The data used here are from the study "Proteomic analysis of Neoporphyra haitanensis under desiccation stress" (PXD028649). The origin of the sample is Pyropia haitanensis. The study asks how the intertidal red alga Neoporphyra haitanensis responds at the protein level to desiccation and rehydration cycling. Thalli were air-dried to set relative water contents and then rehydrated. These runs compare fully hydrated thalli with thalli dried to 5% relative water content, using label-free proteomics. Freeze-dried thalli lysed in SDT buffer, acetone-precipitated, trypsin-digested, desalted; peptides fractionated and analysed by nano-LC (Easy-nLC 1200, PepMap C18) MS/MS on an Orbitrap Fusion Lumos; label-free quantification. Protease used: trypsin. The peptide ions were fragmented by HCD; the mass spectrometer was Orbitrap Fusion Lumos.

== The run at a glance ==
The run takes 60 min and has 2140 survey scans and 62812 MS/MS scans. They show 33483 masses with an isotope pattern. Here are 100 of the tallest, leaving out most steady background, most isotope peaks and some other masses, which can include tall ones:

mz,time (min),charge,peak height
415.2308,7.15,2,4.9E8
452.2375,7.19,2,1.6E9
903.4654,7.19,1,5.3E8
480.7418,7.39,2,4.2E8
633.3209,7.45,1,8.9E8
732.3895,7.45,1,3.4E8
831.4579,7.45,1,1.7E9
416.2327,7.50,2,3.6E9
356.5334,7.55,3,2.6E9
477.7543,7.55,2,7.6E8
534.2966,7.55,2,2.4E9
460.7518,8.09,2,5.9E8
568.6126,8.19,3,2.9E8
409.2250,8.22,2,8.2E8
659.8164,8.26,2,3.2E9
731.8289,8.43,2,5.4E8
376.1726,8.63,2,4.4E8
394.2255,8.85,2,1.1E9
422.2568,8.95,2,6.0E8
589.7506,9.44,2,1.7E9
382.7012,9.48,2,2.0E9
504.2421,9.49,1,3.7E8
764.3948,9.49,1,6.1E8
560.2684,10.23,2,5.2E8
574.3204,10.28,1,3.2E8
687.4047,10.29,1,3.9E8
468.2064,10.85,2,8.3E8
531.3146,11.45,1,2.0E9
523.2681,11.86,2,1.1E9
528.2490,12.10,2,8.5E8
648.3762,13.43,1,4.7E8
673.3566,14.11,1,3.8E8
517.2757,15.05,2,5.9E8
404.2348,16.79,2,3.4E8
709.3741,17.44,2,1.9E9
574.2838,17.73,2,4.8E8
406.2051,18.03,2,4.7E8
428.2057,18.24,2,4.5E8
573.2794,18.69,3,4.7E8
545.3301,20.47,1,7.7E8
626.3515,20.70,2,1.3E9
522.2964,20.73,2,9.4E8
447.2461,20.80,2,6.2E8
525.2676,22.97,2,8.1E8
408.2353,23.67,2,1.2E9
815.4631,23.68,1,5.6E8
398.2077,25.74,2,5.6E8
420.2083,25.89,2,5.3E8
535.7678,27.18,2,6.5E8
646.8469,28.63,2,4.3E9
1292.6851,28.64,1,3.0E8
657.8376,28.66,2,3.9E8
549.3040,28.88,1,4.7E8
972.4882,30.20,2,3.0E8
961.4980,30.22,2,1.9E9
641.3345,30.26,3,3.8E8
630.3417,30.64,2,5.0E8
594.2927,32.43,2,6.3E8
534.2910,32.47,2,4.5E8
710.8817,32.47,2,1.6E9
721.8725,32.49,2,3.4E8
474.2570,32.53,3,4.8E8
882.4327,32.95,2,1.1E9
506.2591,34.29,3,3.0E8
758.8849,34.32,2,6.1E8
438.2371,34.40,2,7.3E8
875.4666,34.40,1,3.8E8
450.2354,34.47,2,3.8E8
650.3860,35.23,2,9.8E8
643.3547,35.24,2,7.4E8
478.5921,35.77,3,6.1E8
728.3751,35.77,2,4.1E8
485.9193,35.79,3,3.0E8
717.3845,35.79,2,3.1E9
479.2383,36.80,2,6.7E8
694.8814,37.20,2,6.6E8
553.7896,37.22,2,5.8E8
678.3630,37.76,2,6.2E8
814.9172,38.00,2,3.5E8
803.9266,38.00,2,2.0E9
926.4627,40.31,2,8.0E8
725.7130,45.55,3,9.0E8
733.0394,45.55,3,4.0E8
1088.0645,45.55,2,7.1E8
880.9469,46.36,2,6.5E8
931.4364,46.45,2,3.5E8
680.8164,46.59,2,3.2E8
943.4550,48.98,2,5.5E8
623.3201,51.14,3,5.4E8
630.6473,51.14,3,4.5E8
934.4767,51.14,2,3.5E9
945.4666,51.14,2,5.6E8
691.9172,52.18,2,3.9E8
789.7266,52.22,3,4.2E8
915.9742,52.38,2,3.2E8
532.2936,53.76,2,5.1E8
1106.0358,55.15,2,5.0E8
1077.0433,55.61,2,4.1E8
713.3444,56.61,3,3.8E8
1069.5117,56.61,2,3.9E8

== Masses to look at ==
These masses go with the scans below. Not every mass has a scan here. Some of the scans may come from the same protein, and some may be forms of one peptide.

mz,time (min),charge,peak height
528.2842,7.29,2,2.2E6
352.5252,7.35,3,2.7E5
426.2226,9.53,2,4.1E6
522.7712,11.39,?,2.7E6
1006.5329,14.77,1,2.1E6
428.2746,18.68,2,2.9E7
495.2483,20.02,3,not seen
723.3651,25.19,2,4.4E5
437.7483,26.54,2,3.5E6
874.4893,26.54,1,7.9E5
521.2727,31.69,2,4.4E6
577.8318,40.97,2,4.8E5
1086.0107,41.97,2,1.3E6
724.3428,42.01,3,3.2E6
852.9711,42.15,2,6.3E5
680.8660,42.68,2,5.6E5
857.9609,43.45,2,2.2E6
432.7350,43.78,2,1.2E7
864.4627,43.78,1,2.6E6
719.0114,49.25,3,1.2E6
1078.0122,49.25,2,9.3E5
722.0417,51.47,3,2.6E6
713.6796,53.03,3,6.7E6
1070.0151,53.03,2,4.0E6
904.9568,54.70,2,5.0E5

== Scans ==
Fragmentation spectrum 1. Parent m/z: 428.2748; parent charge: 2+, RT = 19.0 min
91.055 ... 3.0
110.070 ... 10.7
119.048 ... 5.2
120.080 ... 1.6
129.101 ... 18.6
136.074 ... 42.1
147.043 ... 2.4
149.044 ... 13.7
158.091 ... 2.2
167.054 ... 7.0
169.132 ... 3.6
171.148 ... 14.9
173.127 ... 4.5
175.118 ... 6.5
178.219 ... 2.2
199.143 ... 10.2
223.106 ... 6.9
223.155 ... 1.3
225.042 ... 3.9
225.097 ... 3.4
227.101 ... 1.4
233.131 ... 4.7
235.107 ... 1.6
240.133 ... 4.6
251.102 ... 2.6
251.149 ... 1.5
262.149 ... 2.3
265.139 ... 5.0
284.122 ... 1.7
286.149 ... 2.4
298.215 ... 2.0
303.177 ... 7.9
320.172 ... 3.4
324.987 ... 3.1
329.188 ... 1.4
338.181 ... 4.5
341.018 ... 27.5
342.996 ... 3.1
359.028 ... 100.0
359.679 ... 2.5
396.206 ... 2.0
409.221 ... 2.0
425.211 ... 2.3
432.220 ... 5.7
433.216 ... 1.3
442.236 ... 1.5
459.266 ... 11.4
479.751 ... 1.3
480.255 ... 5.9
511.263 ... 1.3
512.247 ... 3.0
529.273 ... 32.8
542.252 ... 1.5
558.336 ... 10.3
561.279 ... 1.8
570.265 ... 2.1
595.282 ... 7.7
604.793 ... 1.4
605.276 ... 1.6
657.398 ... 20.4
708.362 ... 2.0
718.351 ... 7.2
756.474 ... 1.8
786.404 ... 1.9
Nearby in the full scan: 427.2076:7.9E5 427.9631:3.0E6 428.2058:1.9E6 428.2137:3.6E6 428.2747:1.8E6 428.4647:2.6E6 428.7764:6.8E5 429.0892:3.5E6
Fragment ions: y7 at 657.398, a2 at 171.148, y5 at 459.266, y6 at 558.336, b2 at 199.143, y3 at 303.177, y1 at 175.118, y3-NH3 at 286.149, y1-NH3 at 158.091, b3 at 298.215, y8 at 756.474, y5-NH3 at 442.236
Candidate peptides: {"VVVVGVGAR": "99%"}
Likely also present: M[Oxidation]LDAFSR, 2+, precursor 428.21. Ions: y2 at 262.149, y3 at 409.221, y4 at 480.255, y5 at 595.282, y6 at 708.362

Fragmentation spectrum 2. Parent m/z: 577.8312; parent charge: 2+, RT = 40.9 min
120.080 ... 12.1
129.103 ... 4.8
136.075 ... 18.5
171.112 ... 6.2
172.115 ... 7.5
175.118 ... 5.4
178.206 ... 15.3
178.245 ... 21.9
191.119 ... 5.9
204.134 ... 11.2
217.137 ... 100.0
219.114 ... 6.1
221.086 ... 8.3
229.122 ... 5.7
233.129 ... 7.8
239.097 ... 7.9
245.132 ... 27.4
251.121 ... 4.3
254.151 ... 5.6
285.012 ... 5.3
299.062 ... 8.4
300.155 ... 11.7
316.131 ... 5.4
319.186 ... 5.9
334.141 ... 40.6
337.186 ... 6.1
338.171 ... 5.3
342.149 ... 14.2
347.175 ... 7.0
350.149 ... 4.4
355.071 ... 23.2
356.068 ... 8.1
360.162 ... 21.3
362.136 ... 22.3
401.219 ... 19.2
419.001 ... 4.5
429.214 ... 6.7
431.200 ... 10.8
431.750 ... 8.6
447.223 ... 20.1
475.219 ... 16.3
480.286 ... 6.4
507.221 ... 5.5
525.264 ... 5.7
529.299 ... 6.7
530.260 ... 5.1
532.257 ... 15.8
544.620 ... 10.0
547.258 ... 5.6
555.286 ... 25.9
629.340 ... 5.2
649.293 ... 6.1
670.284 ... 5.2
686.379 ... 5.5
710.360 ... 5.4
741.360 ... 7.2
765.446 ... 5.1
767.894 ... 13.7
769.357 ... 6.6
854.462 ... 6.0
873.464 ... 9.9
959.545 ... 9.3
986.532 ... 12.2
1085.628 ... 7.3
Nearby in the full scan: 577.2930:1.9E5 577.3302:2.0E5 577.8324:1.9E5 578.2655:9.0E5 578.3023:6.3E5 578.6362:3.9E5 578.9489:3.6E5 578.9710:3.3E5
Fragment ions: no assignments
Candidate peptides: no reliable match

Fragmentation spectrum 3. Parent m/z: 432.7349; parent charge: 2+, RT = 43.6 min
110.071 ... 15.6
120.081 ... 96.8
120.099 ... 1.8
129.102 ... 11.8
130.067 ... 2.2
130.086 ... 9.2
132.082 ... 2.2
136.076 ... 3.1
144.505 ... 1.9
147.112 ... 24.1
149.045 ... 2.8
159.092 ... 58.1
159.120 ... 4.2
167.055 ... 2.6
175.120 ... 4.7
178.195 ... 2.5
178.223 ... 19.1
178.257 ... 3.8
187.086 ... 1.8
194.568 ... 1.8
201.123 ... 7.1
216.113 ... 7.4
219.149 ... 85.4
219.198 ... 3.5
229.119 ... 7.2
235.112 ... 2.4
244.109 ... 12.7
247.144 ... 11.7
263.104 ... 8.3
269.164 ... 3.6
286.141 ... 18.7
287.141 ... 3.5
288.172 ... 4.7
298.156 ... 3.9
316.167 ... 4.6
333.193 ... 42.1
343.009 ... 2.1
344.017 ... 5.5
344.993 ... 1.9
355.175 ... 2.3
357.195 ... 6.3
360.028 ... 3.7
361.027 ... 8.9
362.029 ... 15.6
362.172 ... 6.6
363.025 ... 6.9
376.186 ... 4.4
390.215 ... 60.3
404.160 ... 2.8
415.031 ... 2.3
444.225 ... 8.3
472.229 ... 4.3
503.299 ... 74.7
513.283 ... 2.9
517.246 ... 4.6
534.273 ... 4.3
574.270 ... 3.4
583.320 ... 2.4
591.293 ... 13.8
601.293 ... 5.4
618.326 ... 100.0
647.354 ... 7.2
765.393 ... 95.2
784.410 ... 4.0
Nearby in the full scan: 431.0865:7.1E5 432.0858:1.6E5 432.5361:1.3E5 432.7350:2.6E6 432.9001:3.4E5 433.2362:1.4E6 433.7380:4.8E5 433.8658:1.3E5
Fragment ions: y5 at 618.326, immonium F at 120.081, y6 at 765.393, a2 at 219.149, y4 at 503.299, y3 at 390.215, immonium W at 159.092, y2 at 333.193, y1 at 147.112, int(DLG) at 286.141, int(GW) at 244.109, y1-H2O at 129.102, b2 at 247.144, y1-NH3 at 130.086, int(FD) at 263.104, int(GW-CO) at 216.113, int(DL) at 229.119, int(DL-CO) at 201.123, b3 at 362.172, int(LGW) at 357.195, y5-NH3 at 601.293, y2-NH3 at 316.167, int(FDL) at 376.186
Candidate peptides: {"VFDLGWK": "99%"}

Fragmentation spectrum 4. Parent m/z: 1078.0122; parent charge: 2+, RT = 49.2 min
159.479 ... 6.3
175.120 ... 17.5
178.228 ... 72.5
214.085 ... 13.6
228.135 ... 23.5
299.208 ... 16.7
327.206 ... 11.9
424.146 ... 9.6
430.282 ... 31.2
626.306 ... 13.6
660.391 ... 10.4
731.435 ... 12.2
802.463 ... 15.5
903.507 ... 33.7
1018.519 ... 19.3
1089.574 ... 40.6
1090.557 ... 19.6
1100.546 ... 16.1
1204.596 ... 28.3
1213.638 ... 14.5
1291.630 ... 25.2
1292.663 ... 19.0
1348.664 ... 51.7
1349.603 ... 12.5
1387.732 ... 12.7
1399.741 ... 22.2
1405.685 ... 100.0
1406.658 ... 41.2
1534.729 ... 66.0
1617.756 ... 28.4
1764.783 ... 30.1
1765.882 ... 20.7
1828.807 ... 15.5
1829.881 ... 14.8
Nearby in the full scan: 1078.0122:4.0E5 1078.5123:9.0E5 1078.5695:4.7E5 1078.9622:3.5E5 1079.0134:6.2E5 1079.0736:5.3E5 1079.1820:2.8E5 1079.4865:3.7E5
Fragment ions: y15 at 1405.685, y16 at 1534.729, y14 at 1348.664, y11 at 1089.574, y9 at 903.507, y4 at 430.282, y17-CH4SO at 1617.756, y12 at 1204.596, y13 at 1291.630, b3 at 228.135, y10 at 1018.519, y1 at 175.120, a4 at 299.208, y18 at 1828.807, y8 at 802.463, y7 at 731.435, b4 at 327.206, y6 at 660.391
Candidate peptides: {"AVGVFM[Oxidation]EGGSDADTAAMVALAR": "99%"}

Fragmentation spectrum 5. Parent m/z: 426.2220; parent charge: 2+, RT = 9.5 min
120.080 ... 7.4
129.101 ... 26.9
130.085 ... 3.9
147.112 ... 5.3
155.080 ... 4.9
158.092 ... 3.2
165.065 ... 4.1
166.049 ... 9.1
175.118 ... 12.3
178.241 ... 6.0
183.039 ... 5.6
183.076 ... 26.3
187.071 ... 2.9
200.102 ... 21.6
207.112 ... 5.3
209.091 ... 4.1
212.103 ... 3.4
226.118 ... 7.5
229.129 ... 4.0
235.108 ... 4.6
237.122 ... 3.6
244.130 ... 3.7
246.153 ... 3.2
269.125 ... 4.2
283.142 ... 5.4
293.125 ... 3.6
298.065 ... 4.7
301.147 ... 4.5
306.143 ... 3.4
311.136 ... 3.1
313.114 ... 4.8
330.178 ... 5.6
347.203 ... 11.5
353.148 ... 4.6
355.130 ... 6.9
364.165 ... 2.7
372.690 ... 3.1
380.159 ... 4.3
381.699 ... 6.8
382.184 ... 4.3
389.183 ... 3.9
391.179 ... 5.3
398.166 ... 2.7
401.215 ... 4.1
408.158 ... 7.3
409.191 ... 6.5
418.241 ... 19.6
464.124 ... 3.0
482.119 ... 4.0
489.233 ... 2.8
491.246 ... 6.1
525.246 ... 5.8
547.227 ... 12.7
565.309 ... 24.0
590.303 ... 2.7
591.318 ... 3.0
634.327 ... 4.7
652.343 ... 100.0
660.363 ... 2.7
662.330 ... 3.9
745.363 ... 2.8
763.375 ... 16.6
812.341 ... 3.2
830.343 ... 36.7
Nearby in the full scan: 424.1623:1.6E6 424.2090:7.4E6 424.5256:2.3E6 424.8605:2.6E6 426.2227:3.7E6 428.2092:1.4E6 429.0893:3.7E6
Fragment ions: y6 at 652.343, b2-NH3 at 183.076, y5 at 565.309, b2 at 200.102, y4 at 418.241, y7-NH3 at 763.375, y1 at 175.118, y3 at 347.203, int(ATA-H2O) at 226.118, immonium F at 120.080, y7-H2O++ at 381.699, y3-NH3 at 330.178, int(SF-CO) at 207.112, y6-H2O at 634.327, int(SF) at 235.108, y7-NH3++ at 382.184, b3-H2O at 269.125, y4-NH3 at 401.215, y2-NH3 at 229.129, int(ATA) at 244.130, int(SFA) at 306.143, y1-NH3 at 158.092, y2 at 246.153
Candidate peptides: {"AQSFATAR": "99%"}

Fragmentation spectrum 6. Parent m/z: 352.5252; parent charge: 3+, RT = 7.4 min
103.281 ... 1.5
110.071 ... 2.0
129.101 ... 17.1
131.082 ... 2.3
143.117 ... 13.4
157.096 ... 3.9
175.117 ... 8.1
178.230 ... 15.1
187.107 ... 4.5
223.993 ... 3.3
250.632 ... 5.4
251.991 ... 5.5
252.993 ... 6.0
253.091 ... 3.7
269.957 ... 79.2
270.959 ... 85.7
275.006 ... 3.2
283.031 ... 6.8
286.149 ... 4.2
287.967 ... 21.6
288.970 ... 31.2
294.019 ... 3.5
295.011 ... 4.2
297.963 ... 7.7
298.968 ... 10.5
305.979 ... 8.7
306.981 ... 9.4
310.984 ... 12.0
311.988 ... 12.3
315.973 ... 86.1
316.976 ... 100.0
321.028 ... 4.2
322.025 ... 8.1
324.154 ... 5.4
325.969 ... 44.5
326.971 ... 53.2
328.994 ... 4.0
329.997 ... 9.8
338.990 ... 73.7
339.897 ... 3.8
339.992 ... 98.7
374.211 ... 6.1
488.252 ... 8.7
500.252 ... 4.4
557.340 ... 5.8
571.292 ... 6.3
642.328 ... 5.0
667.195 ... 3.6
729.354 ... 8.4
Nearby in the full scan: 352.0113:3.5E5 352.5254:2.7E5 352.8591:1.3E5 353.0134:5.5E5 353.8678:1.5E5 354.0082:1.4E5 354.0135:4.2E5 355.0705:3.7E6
Fragment ions: a2 at 143.117, y7 at 729.354, y1 at 175.117, y5 at 571.292, y4++ at 250.632, y6 at 642.328, y4 at 500.252, y5++ at 286.149, immonium H at 110.071
Candidate peptides: {"AVGVSAAHTSR": "90%"}

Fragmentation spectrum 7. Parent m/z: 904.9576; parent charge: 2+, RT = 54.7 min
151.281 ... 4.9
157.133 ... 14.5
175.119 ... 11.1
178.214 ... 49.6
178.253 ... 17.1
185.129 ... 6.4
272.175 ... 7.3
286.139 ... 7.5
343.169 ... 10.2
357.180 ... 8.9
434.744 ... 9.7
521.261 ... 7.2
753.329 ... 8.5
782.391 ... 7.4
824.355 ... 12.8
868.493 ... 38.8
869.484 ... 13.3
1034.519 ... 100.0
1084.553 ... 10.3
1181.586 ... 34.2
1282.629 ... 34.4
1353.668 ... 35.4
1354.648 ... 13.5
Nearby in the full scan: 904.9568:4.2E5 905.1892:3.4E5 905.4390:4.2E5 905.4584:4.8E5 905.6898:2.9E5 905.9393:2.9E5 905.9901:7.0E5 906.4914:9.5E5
Fragment ions: y10 at 1034.519, y13 at 1353.668, y12 at 1282.629, y11 at 1181.586, a2 at 157.133, y1 at 175.119, b4 at 357.180, y7 at 753.329, int(IGD) at 286.139, b2 at 185.129
Candidate peptides: {"AIGDVATFPLAMTGGMTR": "90%"}

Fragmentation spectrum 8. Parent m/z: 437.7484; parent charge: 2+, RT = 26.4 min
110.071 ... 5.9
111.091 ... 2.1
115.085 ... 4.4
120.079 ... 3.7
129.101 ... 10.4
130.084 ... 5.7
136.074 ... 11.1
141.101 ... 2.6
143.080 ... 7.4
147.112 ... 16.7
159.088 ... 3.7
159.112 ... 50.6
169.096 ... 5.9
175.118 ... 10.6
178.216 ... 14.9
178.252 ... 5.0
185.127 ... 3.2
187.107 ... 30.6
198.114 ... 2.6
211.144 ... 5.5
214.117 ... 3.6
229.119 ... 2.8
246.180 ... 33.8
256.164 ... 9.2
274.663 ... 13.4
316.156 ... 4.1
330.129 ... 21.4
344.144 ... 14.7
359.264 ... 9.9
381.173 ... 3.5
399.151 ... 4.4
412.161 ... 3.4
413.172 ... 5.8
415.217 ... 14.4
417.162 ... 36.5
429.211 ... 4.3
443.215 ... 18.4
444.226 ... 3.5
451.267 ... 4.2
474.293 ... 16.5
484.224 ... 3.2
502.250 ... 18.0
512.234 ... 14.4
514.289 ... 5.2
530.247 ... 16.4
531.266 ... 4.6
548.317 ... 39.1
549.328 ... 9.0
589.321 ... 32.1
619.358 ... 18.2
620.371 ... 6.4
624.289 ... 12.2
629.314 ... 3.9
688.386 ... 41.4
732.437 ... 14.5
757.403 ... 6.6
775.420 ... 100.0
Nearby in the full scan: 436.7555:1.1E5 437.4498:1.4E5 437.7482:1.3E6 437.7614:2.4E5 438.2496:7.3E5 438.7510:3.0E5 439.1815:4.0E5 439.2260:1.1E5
Fragment ions: y7 at 775.420, a2 at 159.112, y6 at 688.386, int(SVDD) at 417.162, y2 at 246.180, y5 at 589.321, b2 at 187.107, int(VDD) at 330.129, int(VDDI) at 443.215, y1 at 147.112, y4 at 474.293, int(DDI) at 344.144, y1-H2O at 129.101, y3 at 359.264, y7-H2O at 757.403, b2-H2O at 169.096, y1-NH3 at 130.084, b6 at 629.314, int(DI) at 229.119
Candidate peptides: {"VSVDDIVK": "99%"}

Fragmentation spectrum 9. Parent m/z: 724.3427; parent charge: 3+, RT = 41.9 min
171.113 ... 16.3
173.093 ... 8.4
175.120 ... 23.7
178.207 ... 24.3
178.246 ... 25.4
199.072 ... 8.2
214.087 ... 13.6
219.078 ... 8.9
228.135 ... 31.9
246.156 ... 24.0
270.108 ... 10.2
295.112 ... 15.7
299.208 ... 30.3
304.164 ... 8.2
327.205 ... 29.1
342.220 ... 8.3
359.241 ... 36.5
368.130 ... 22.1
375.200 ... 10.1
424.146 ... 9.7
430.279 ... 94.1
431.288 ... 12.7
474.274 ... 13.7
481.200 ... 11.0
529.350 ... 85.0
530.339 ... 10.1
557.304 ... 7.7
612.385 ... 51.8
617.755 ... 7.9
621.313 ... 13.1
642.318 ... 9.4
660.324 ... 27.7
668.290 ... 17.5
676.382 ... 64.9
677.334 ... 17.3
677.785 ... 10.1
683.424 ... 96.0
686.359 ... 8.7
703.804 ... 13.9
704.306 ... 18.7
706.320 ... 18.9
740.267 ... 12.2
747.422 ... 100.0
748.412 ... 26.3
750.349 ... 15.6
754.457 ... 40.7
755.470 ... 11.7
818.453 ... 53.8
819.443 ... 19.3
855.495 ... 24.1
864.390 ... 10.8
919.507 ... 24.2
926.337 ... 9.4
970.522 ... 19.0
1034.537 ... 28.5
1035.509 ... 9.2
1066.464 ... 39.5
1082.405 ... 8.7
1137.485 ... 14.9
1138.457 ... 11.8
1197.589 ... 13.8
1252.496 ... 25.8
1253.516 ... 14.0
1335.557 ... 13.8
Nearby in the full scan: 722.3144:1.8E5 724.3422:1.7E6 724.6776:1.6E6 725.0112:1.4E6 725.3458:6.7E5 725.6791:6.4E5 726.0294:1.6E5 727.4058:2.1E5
Compared with scan 4, the neutral mass is about 16.00 Da heavier. Recurring here: that scan's b3, b4, y1 and y4. Shifted by that mass: that scan's y6 to 676.382, y7 to 747.422, y8 to 818.453, y9 to 919.507, y10 to 1034.537.
Fragment ions: y7 at 747.422, y7-CH4SO at 683.424, y4 at 430.279, y5 at 529.350, y6 at 676.382, y8 at 818.453, y6-CH4SO at 612.385, y8-CH4SO at 754.457, b11 at 1066.464, y3 at 359.241, b3 at 228.135, a4 at 299.208, b4 at 327.205, y10 at 1034.537, b13 at 1252.496, y9 at 919.507, y2 at 246.156, y1 at 175.120, b2 at 171.113, int(FM[Oxidation]) at 295.112, b7 at 750.349, b12 at 1137.485, b14-H2O at 1335.557, b5 at 474.274, b6 at 621.313, b9 at 864.390, int(TA) at 173.093, int(GVF) at 304.164
Candidate peptides: {"AVGVFM[Oxidation]EGGSDADTAAM[Oxidation]VALAR": "99%"}

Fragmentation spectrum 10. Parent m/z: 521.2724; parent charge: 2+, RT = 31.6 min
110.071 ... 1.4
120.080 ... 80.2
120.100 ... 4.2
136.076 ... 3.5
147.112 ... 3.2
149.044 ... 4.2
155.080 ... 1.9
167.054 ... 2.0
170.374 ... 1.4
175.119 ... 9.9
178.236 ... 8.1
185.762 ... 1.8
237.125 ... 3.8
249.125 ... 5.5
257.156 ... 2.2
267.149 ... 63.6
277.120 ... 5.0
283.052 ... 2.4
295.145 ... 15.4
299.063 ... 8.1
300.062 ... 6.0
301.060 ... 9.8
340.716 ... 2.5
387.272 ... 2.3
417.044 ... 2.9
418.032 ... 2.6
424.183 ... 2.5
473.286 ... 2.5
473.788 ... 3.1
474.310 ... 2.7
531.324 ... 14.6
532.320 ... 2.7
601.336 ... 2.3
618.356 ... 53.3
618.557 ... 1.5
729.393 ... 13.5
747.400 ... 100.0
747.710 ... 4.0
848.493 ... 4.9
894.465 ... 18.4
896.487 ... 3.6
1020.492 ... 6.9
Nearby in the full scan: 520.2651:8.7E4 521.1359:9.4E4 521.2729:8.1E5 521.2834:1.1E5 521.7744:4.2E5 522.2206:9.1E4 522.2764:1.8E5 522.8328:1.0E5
Fragment ions: y7 at 747.400, immonium F at 120.080, a2 at 267.149, y6 at 618.356, y8 at 894.465, b2 at 295.145, y5 at 531.324, y7-H2O at 729.393, y1 at 175.119, int(FE-CO) at 249.125, int(FE) at 277.120, y4 at 474.310, b3 at 424.183, y6-NH3 at 601.336, y3 at 387.272
Candidate peptides: {"FFESGSLVR": "99%"}

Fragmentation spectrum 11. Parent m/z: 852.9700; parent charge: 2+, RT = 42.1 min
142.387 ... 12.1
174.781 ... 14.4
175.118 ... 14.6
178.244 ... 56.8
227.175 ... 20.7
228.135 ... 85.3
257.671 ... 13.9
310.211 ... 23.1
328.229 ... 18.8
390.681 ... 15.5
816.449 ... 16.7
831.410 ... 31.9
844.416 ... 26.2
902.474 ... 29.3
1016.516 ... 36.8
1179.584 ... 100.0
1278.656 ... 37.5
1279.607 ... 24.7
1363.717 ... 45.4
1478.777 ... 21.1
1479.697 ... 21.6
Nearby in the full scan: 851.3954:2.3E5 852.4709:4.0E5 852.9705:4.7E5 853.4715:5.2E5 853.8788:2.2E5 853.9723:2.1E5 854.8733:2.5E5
Fragment ions: y10 at 1179.584, y11 at 1278.656, y9 at 1016.516, y8 at 902.474, b3-H2O at 310.211, y13 at 1478.777, b2 at 227.175, b3 at 328.229, y1 at 175.118
Candidate peptides: {"LLTVVYNASNNELVR": "99%"}

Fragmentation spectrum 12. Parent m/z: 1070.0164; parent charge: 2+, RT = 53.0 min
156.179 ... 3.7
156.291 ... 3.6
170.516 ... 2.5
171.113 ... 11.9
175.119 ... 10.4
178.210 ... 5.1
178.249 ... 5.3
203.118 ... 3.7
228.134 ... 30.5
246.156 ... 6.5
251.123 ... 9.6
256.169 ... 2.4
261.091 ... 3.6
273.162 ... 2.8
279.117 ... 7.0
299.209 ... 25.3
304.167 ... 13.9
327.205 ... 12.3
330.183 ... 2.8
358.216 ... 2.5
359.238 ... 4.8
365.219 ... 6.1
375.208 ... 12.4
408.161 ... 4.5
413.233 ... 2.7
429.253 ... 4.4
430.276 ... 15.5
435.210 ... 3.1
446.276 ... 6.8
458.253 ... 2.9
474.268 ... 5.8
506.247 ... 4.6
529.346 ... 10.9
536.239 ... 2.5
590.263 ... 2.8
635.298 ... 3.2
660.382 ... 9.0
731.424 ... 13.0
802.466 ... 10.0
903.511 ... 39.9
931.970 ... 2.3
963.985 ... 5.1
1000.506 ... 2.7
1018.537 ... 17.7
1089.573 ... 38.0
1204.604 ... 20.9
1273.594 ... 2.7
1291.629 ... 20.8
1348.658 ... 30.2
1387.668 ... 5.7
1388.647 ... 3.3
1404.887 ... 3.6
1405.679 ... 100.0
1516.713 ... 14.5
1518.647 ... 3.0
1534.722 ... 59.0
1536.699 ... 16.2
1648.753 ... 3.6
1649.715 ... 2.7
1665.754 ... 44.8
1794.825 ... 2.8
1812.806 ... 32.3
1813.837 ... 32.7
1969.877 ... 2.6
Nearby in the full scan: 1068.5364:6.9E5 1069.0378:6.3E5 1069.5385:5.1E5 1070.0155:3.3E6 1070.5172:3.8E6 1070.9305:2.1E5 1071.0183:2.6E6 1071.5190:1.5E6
Against scan 4, this peptide measures about 15.99 Da lighter. The peaks in common include that scan's y9, y10, y11, y12, y13, y14, y15 and y16. Shifted by that mass: that scan's y18 to 1812.806.
Fragment ions: y15 at 1405.679, y16 at 1534.722, y17 at 1665.754, y9 at 903.511, y11 at 1089.573, y18 at 1812.806, b3 at 228.134, y14 at 1348.658, a4 at 299.209, y12 at 1204.604, y13 at 1291.629, y10 at 1018.537, y4 at 430.276, y16-H2O at 1516.713, int(GVF) at 304.167, y7 at 731.424, b4 at 327.205, b2 at 171.113, y5 at 529.346, y1 at 175.119, y8 at 802.466, int(FM-CO) at 251.123, y6 at 660.382, int(FM) at 279.117, a5 at 446.276, y2 at 246.156, b5 at 474.268, y15-H2O at 1387.668, y3 at 359.238, int(FME) at 408.161, y17-NH3 at 1648.753, int(ME) at 261.091, y15-NH3 at 1388.647, int(GVFM) at 435.210, y18-H2O at 1794.825
Candidate peptides: {"AVGVFMEGGSDADTAAMVALAR": "99%"}

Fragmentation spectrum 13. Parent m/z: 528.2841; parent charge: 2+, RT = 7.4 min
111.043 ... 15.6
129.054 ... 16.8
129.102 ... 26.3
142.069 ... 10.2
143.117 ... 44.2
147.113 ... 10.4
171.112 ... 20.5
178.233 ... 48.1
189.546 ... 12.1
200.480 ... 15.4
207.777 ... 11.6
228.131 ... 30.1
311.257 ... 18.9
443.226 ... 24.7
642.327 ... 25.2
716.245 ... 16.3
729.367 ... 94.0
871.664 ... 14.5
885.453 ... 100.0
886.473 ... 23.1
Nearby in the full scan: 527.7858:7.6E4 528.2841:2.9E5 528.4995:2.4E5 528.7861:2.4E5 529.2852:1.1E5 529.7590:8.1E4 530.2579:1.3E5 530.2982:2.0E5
Fragment ions: y9 at 885.453, y7 at 729.367, a2 at 143.117, b3 at 228.131, y6 at 642.327, y9++ at 443.226, b2 at 171.112
Candidate peptides: {"AVGVSAAHTSR": "90%"}

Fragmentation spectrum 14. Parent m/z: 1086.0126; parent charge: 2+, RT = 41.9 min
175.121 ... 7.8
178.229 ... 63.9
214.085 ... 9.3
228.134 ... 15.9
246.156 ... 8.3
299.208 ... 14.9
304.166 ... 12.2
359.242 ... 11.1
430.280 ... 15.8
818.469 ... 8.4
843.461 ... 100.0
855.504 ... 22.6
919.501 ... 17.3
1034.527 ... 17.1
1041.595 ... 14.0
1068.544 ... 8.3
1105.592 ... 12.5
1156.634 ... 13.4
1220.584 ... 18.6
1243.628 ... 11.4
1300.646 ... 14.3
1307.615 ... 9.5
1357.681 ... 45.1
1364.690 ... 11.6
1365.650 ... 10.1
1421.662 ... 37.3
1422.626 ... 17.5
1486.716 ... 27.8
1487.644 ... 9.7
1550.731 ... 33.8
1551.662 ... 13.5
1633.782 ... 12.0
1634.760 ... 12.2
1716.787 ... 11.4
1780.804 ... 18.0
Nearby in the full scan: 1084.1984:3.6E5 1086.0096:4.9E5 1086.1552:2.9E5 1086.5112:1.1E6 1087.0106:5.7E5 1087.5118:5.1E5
The same neutral mass as scan 9, at another charge and at about the same time. The peaks in common include that scan's b3, y1, y2, y3, y4, y8, y9 and y10.
Fragment ions: y15 at 1421.662, y16 at 1550.731, y16-CH4SO at 1486.716, y9-CH4SO at 855.504, y12 at 1220.584, y18-CH4SO at 1780.804, y9 at 919.501, y10 at 1034.527, b3 at 228.134, y4 at 430.280, y14-CH4SO at 1300.646, int(GVF) at 304.166, y13-CH4SO at 1243.628, y3 at 359.242, y13 at 1307.615, y8 at 818.469, y2 at 246.156, y1 at 175.121
Candidate peptides: {"AVGVFM[Oxidation]EGGSDADTAAM[Oxidation]VALAR": "99%"}

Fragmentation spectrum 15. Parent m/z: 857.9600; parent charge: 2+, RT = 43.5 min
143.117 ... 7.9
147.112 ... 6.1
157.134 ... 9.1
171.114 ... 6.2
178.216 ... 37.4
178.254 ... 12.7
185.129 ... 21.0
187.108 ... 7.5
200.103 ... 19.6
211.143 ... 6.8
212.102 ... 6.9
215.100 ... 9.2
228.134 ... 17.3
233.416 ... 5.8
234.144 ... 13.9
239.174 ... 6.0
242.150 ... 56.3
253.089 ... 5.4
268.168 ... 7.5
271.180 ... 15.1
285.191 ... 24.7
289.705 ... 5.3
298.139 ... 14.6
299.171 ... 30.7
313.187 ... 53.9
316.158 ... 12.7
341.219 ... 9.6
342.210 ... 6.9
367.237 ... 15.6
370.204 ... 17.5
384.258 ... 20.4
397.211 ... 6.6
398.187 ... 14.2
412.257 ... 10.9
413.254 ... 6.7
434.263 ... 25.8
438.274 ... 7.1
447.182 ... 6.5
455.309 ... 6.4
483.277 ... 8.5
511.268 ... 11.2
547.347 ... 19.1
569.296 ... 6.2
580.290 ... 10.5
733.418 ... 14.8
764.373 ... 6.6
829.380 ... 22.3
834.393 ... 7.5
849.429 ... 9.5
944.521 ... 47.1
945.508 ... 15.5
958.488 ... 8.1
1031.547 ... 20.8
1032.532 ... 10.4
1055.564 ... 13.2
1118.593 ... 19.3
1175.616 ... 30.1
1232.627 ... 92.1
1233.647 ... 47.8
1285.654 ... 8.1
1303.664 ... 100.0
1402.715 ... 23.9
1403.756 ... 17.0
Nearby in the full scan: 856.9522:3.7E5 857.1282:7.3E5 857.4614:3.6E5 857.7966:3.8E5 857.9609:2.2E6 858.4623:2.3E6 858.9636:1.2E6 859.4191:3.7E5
Fragment ions: y13 at 1303.664, y12 at 1232.627, b3 at 242.150, b4 at 313.187, y8 at 944.521, int(AGAV) at 299.171, y11 at 1175.616, y4 at 434.263, a4 at 285.191, y14 at 1402.715, b2 at 185.129, y9 at 1031.547, a5 at 384.258, int(AGA) at 200.103, y10 at 1118.593, y5 at 547.347, int(GAV) at 228.134, y6 at 733.418, y2 at 234.144, int(PNWL) at 511.268, b5 at 412.257, a2 at 157.134, y13-H2O at 1285.654, int(AV-CO) at 143.117, int(PN) at 212.102, int(AV) at 171.114, y1 at 147.112
Candidate peptides: {"LAGAVAGGSSPNWLSISK": "99%"}

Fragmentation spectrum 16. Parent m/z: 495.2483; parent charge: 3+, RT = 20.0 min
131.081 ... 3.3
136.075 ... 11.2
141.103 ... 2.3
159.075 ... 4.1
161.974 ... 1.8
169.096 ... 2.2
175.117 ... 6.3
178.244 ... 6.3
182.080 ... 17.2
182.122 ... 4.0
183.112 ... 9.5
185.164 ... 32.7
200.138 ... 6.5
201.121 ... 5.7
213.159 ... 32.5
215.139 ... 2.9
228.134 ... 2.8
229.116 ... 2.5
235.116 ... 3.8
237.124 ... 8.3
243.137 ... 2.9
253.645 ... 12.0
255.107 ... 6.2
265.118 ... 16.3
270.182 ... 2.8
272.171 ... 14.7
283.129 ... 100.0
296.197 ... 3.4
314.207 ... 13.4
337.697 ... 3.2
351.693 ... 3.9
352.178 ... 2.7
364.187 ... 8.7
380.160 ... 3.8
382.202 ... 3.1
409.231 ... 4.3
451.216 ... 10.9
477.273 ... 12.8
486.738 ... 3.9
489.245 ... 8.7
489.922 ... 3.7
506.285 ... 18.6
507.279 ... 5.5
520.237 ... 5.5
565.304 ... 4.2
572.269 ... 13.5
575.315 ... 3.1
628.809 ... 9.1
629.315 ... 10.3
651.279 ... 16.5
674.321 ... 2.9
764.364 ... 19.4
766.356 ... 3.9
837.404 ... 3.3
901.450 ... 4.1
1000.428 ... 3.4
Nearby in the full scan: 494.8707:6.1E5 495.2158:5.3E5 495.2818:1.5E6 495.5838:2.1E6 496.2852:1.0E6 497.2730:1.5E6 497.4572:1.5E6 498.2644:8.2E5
Fragment ions: y6 at 764.364, y5 at 651.279, y10++ at 572.269, y7++ at 451.216, y11++ isotope at 629.315, y11++ at 628.809, precursor-H2O+++ at 489.245, a2 at 200.138, y1 at 175.117, y4 at 520.237, b6-H2O at 565.304, y8++ at 486.738, b7-H2O++ at 351.693, b2 at 228.134, int(VLG) at 270.182, b7-NH3++ at 352.178
Candidate peptides: {"QVLGNAHLMESER": "99%"}

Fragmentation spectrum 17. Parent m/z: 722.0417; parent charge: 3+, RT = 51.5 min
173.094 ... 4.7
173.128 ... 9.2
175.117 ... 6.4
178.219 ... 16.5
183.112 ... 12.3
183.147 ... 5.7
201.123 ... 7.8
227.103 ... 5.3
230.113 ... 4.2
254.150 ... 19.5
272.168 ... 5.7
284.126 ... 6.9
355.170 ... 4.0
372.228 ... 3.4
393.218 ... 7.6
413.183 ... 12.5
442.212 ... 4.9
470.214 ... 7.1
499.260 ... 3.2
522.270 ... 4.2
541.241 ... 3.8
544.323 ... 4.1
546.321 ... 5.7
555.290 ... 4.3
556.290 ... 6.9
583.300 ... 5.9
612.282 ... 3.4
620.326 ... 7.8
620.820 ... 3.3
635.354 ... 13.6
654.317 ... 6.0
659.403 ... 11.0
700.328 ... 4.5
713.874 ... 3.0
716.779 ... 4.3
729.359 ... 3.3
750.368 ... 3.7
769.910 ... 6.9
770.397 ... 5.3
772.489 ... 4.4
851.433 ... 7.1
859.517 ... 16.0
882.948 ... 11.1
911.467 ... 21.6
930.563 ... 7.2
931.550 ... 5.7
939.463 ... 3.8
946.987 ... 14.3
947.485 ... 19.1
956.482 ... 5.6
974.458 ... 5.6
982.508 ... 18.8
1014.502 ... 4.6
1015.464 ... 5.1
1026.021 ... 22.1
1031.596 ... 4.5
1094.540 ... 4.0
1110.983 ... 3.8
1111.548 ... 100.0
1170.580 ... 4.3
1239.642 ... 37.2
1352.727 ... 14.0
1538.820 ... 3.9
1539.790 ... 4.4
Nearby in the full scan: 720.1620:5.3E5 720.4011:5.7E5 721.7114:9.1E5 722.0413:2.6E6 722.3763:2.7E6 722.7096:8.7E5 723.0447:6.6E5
Fragment ions: y9 at 1111.548, y10 at 1239.642, y18++ at 1026.021, y15++ at 911.467, b3-H2O at 254.150, y16++ isotope at 947.485, y17++ at 982.508, y16++ at 946.987, y11 at 1352.727, y5 at 635.354, int(PEW) at 413.183, b2-H2O at 183.112, y14++ at 882.948, a2 at 173.128, b2 at 201.123, y10++ at 620.326, y7 at 851.433, int(GPE) at 284.126, y12++ at 769.910, y1 at 175.117, int(PE) at 227.103, y8 at 1014.502, int(SAA) at 230.113, y4 at 522.270, y12 at 1538.820
Candidate peptides: {"LSAAGPEWIKPYTDLEFAR": "99%"}

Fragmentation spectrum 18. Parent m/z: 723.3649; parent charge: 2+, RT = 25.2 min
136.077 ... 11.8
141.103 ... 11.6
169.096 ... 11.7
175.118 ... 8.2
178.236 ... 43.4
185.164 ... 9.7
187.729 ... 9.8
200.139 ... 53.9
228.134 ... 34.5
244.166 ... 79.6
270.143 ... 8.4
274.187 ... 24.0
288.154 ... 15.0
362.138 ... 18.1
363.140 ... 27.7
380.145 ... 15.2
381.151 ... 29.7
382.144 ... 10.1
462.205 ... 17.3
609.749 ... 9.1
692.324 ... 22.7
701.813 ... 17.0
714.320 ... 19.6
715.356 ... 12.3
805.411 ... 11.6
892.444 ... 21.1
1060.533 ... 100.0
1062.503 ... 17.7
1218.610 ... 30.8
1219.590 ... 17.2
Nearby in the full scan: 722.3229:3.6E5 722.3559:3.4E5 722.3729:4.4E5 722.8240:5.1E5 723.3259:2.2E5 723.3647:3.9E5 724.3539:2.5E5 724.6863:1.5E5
Fragment ions: y10 at 1060.533, a2 at 200.139, b2 at 228.134, y12 at 1218.610, y2 at 274.187, y6 at 692.324, y8 at 892.444, y7 at 805.411, y1 at 175.118
Candidate peptides: {"NIGTPASLSTDDVR": "99%"}

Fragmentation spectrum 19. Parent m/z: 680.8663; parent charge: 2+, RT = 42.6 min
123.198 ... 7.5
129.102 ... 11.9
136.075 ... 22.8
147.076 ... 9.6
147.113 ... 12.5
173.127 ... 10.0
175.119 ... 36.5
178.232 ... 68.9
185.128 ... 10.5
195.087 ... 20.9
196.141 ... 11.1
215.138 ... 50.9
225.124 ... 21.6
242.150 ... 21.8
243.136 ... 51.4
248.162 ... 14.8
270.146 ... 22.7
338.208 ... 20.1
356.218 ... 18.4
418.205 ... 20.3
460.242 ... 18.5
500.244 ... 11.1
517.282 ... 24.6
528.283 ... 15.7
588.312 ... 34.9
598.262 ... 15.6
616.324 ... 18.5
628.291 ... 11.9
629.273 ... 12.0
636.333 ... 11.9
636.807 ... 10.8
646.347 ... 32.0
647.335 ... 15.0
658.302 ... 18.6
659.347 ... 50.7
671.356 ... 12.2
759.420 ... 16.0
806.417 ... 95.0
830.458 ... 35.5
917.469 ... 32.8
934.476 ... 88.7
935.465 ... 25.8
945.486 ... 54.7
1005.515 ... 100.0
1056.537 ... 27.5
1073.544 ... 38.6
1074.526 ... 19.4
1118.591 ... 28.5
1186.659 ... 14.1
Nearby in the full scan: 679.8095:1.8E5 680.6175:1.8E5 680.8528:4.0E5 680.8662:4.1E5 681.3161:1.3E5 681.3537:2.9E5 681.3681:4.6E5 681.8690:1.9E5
Fragment ions: y9 at 1005.515, y7 at 806.417, y8 at 934.476, b2 at 243.136, a2 at 215.138, y6 at 659.347, y1 at 175.119, y5 at 588.312, y10 at 1118.591, int(AAV) at 242.150, b2-H2O at 225.124, y3 at 418.205, b3-H2O at 338.208, b3 at 356.218, y4-NH3 at 500.244, int(LA) at 185.128
Candidate peptides: {"ELLAQFAAVNER": "99%"}

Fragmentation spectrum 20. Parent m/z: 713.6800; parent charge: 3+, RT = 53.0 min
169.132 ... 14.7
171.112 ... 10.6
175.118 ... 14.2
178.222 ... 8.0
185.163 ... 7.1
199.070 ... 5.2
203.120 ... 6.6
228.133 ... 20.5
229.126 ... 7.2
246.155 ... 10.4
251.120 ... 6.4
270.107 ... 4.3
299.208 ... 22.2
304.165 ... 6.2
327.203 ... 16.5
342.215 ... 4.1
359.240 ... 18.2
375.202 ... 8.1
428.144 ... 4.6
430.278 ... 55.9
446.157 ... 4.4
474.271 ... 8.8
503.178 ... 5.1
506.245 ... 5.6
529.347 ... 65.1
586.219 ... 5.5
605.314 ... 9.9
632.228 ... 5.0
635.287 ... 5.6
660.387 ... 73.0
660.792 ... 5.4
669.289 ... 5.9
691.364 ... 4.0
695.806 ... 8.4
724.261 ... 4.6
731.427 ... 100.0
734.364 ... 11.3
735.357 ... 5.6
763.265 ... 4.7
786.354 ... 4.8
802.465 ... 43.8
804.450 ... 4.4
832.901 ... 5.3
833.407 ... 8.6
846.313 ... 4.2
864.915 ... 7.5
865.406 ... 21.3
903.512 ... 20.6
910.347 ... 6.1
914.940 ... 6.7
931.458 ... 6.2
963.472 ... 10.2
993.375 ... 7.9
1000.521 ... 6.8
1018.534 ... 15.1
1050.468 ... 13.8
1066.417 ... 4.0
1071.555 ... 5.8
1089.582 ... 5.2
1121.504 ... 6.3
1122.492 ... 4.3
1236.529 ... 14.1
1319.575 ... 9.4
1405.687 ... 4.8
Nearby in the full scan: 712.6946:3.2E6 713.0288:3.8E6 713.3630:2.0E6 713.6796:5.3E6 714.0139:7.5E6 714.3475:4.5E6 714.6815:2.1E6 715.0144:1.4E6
Same neutral mass as scan 12, at another charge and at about the same time. Shared peaks include scan 12's y5, y6, y7, y8, y9, y10, y11 and y15.
Fragment ions: y7 at 731.427, y6 at 660.387, y5 at 529.347, y4 at 430.278, y8 at 802.465, a4 at 299.208, y9 at 903.512, b3 at 228.133, y3 at 359.240, b4 at 327.203, y10 at 1018.534, y1 at 175.118, b13 at 1236.529, b11 at 1050.468, b7 at 734.364, b2 at 171.112, y2 at 246.155, b6 at 605.314, b14-H2O at 1319.575, b5 at 474.271, y2-NH3 at 229.126, y10-H2O at 1000.521, b12 at 1121.504, int(GVF) at 304.165, y11-H2O at 1071.555, y11 at 1089.582, y15 at 1405.687, y3-NH3 at 342.215
Candidate peptides: {"AVGVFMEGGSDADTAAMVALAR": "99%"}

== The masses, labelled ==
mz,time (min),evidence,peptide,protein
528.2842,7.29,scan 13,AVGVSAAHTSR,Uncharacterized protein (A0ACC3CK42)
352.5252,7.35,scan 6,AVGVSAAHTSR,Uncharacterized protein (A0ACC3CK42)
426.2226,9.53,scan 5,AQSFATAR,Uncharacterized protein (A0ACC3BQG2)
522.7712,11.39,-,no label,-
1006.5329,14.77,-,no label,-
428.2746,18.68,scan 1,VVVVGVGAR,Uncharacterized protein (A0ACC3BPG3)
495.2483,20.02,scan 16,QVLGNAHLMESER,Uncharacterized protein (A0ACC3CK42)
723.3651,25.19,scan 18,NIGTPASLSTDDVR,Uncharacterized protein (A0ACC3BQG2)
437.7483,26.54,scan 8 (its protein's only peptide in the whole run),VSVDDIVK,Uncharacterized protein (A0ACC3C1N3) (rests on one peptide)
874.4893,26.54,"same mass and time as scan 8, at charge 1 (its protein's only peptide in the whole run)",VSVDDIVK,Uncharacterized protein (A0ACC3C1N3) (rests on one peptide)
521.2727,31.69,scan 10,FFESGSLVR,Uncharacterized protein (A0ACC3CK42)
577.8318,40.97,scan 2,no label,-
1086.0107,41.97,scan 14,AVGVFM[Oxidation]EGGSDADTAAM[Oxidation]VALAR,Uncharacterized protein (A0ACC3BPG3)
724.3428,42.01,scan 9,AVGVFM[Oxidation]EGGSDADTAAM[Oxidation]VALAR,Uncharacterized protein (A0ACC3BPG3)
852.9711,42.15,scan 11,LLTVVYNASNNELVR,Uncharacterized protein (A0ACC3CCD9)
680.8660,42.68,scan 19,ELLAQFAAVNER,Uncharacterized protein (A0ACC3BTR8)
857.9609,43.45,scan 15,LAGAVAGGSSPNWLSISK,Uncharacterized protein (A0ACC3CK42)
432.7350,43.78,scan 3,VFDLGWK,Uncharacterized protein (A0ACC3BPG3)
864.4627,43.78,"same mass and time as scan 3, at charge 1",VFDLGWK,Uncharacterized protein (A0ACC3BPG3)
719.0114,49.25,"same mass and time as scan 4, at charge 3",AVGVFM[Oxidation]EGGSDADTAAMVALAR,Uncharacterized protein (A0ACC3BPG3)
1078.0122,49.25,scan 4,AVGVFM[Oxidation]EGGSDADTAAMVALAR,Uncharacterized protein (A0ACC3BPG3)
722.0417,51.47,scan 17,LSAAGPEWIKPYTDLEFAR,Uncharacterized protein (A0ACC3BQG2)
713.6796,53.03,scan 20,AVGVFMEGGSDADTAAMVALAR,Uncharacterized protein (A0ACC3BPG3)
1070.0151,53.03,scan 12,AVGVFMEGGSDADTAAMVALAR,Uncharacterized protein (A0ACC3BPG3)
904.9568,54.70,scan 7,AIGDVATFPLAMTGGMTR,Uncharacterized protein (A0ACC3BPG3)

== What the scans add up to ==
- Scans 1, 3, 4, 7, 9, 12, 14 and 20: 4 peptides of Uncharacterized protein (I4F81_001982, A0ACC3BPG3, Pyropia yezoensis). These scans cover residues 308-316, 348-365, 401-407 and 436-457 of its 481 residues.
- Scans 5, 17 and 18: 3 peptides of Uncharacterized protein (I4F81_002451, A0ACC3BQG2, Pyropia yezoensis). These scans cover residues 88-101, 310-317 and 338-356 of its 838 residues.
- Scans 6, 10, 13, 15 and 16: 4 peptides of Uncharacterized protein (I4F81_012735, A0ACC3CK42, Pyropia yezoensis). These scans cover residues 79-91, 113-132 and 225-242 of its 318 residues.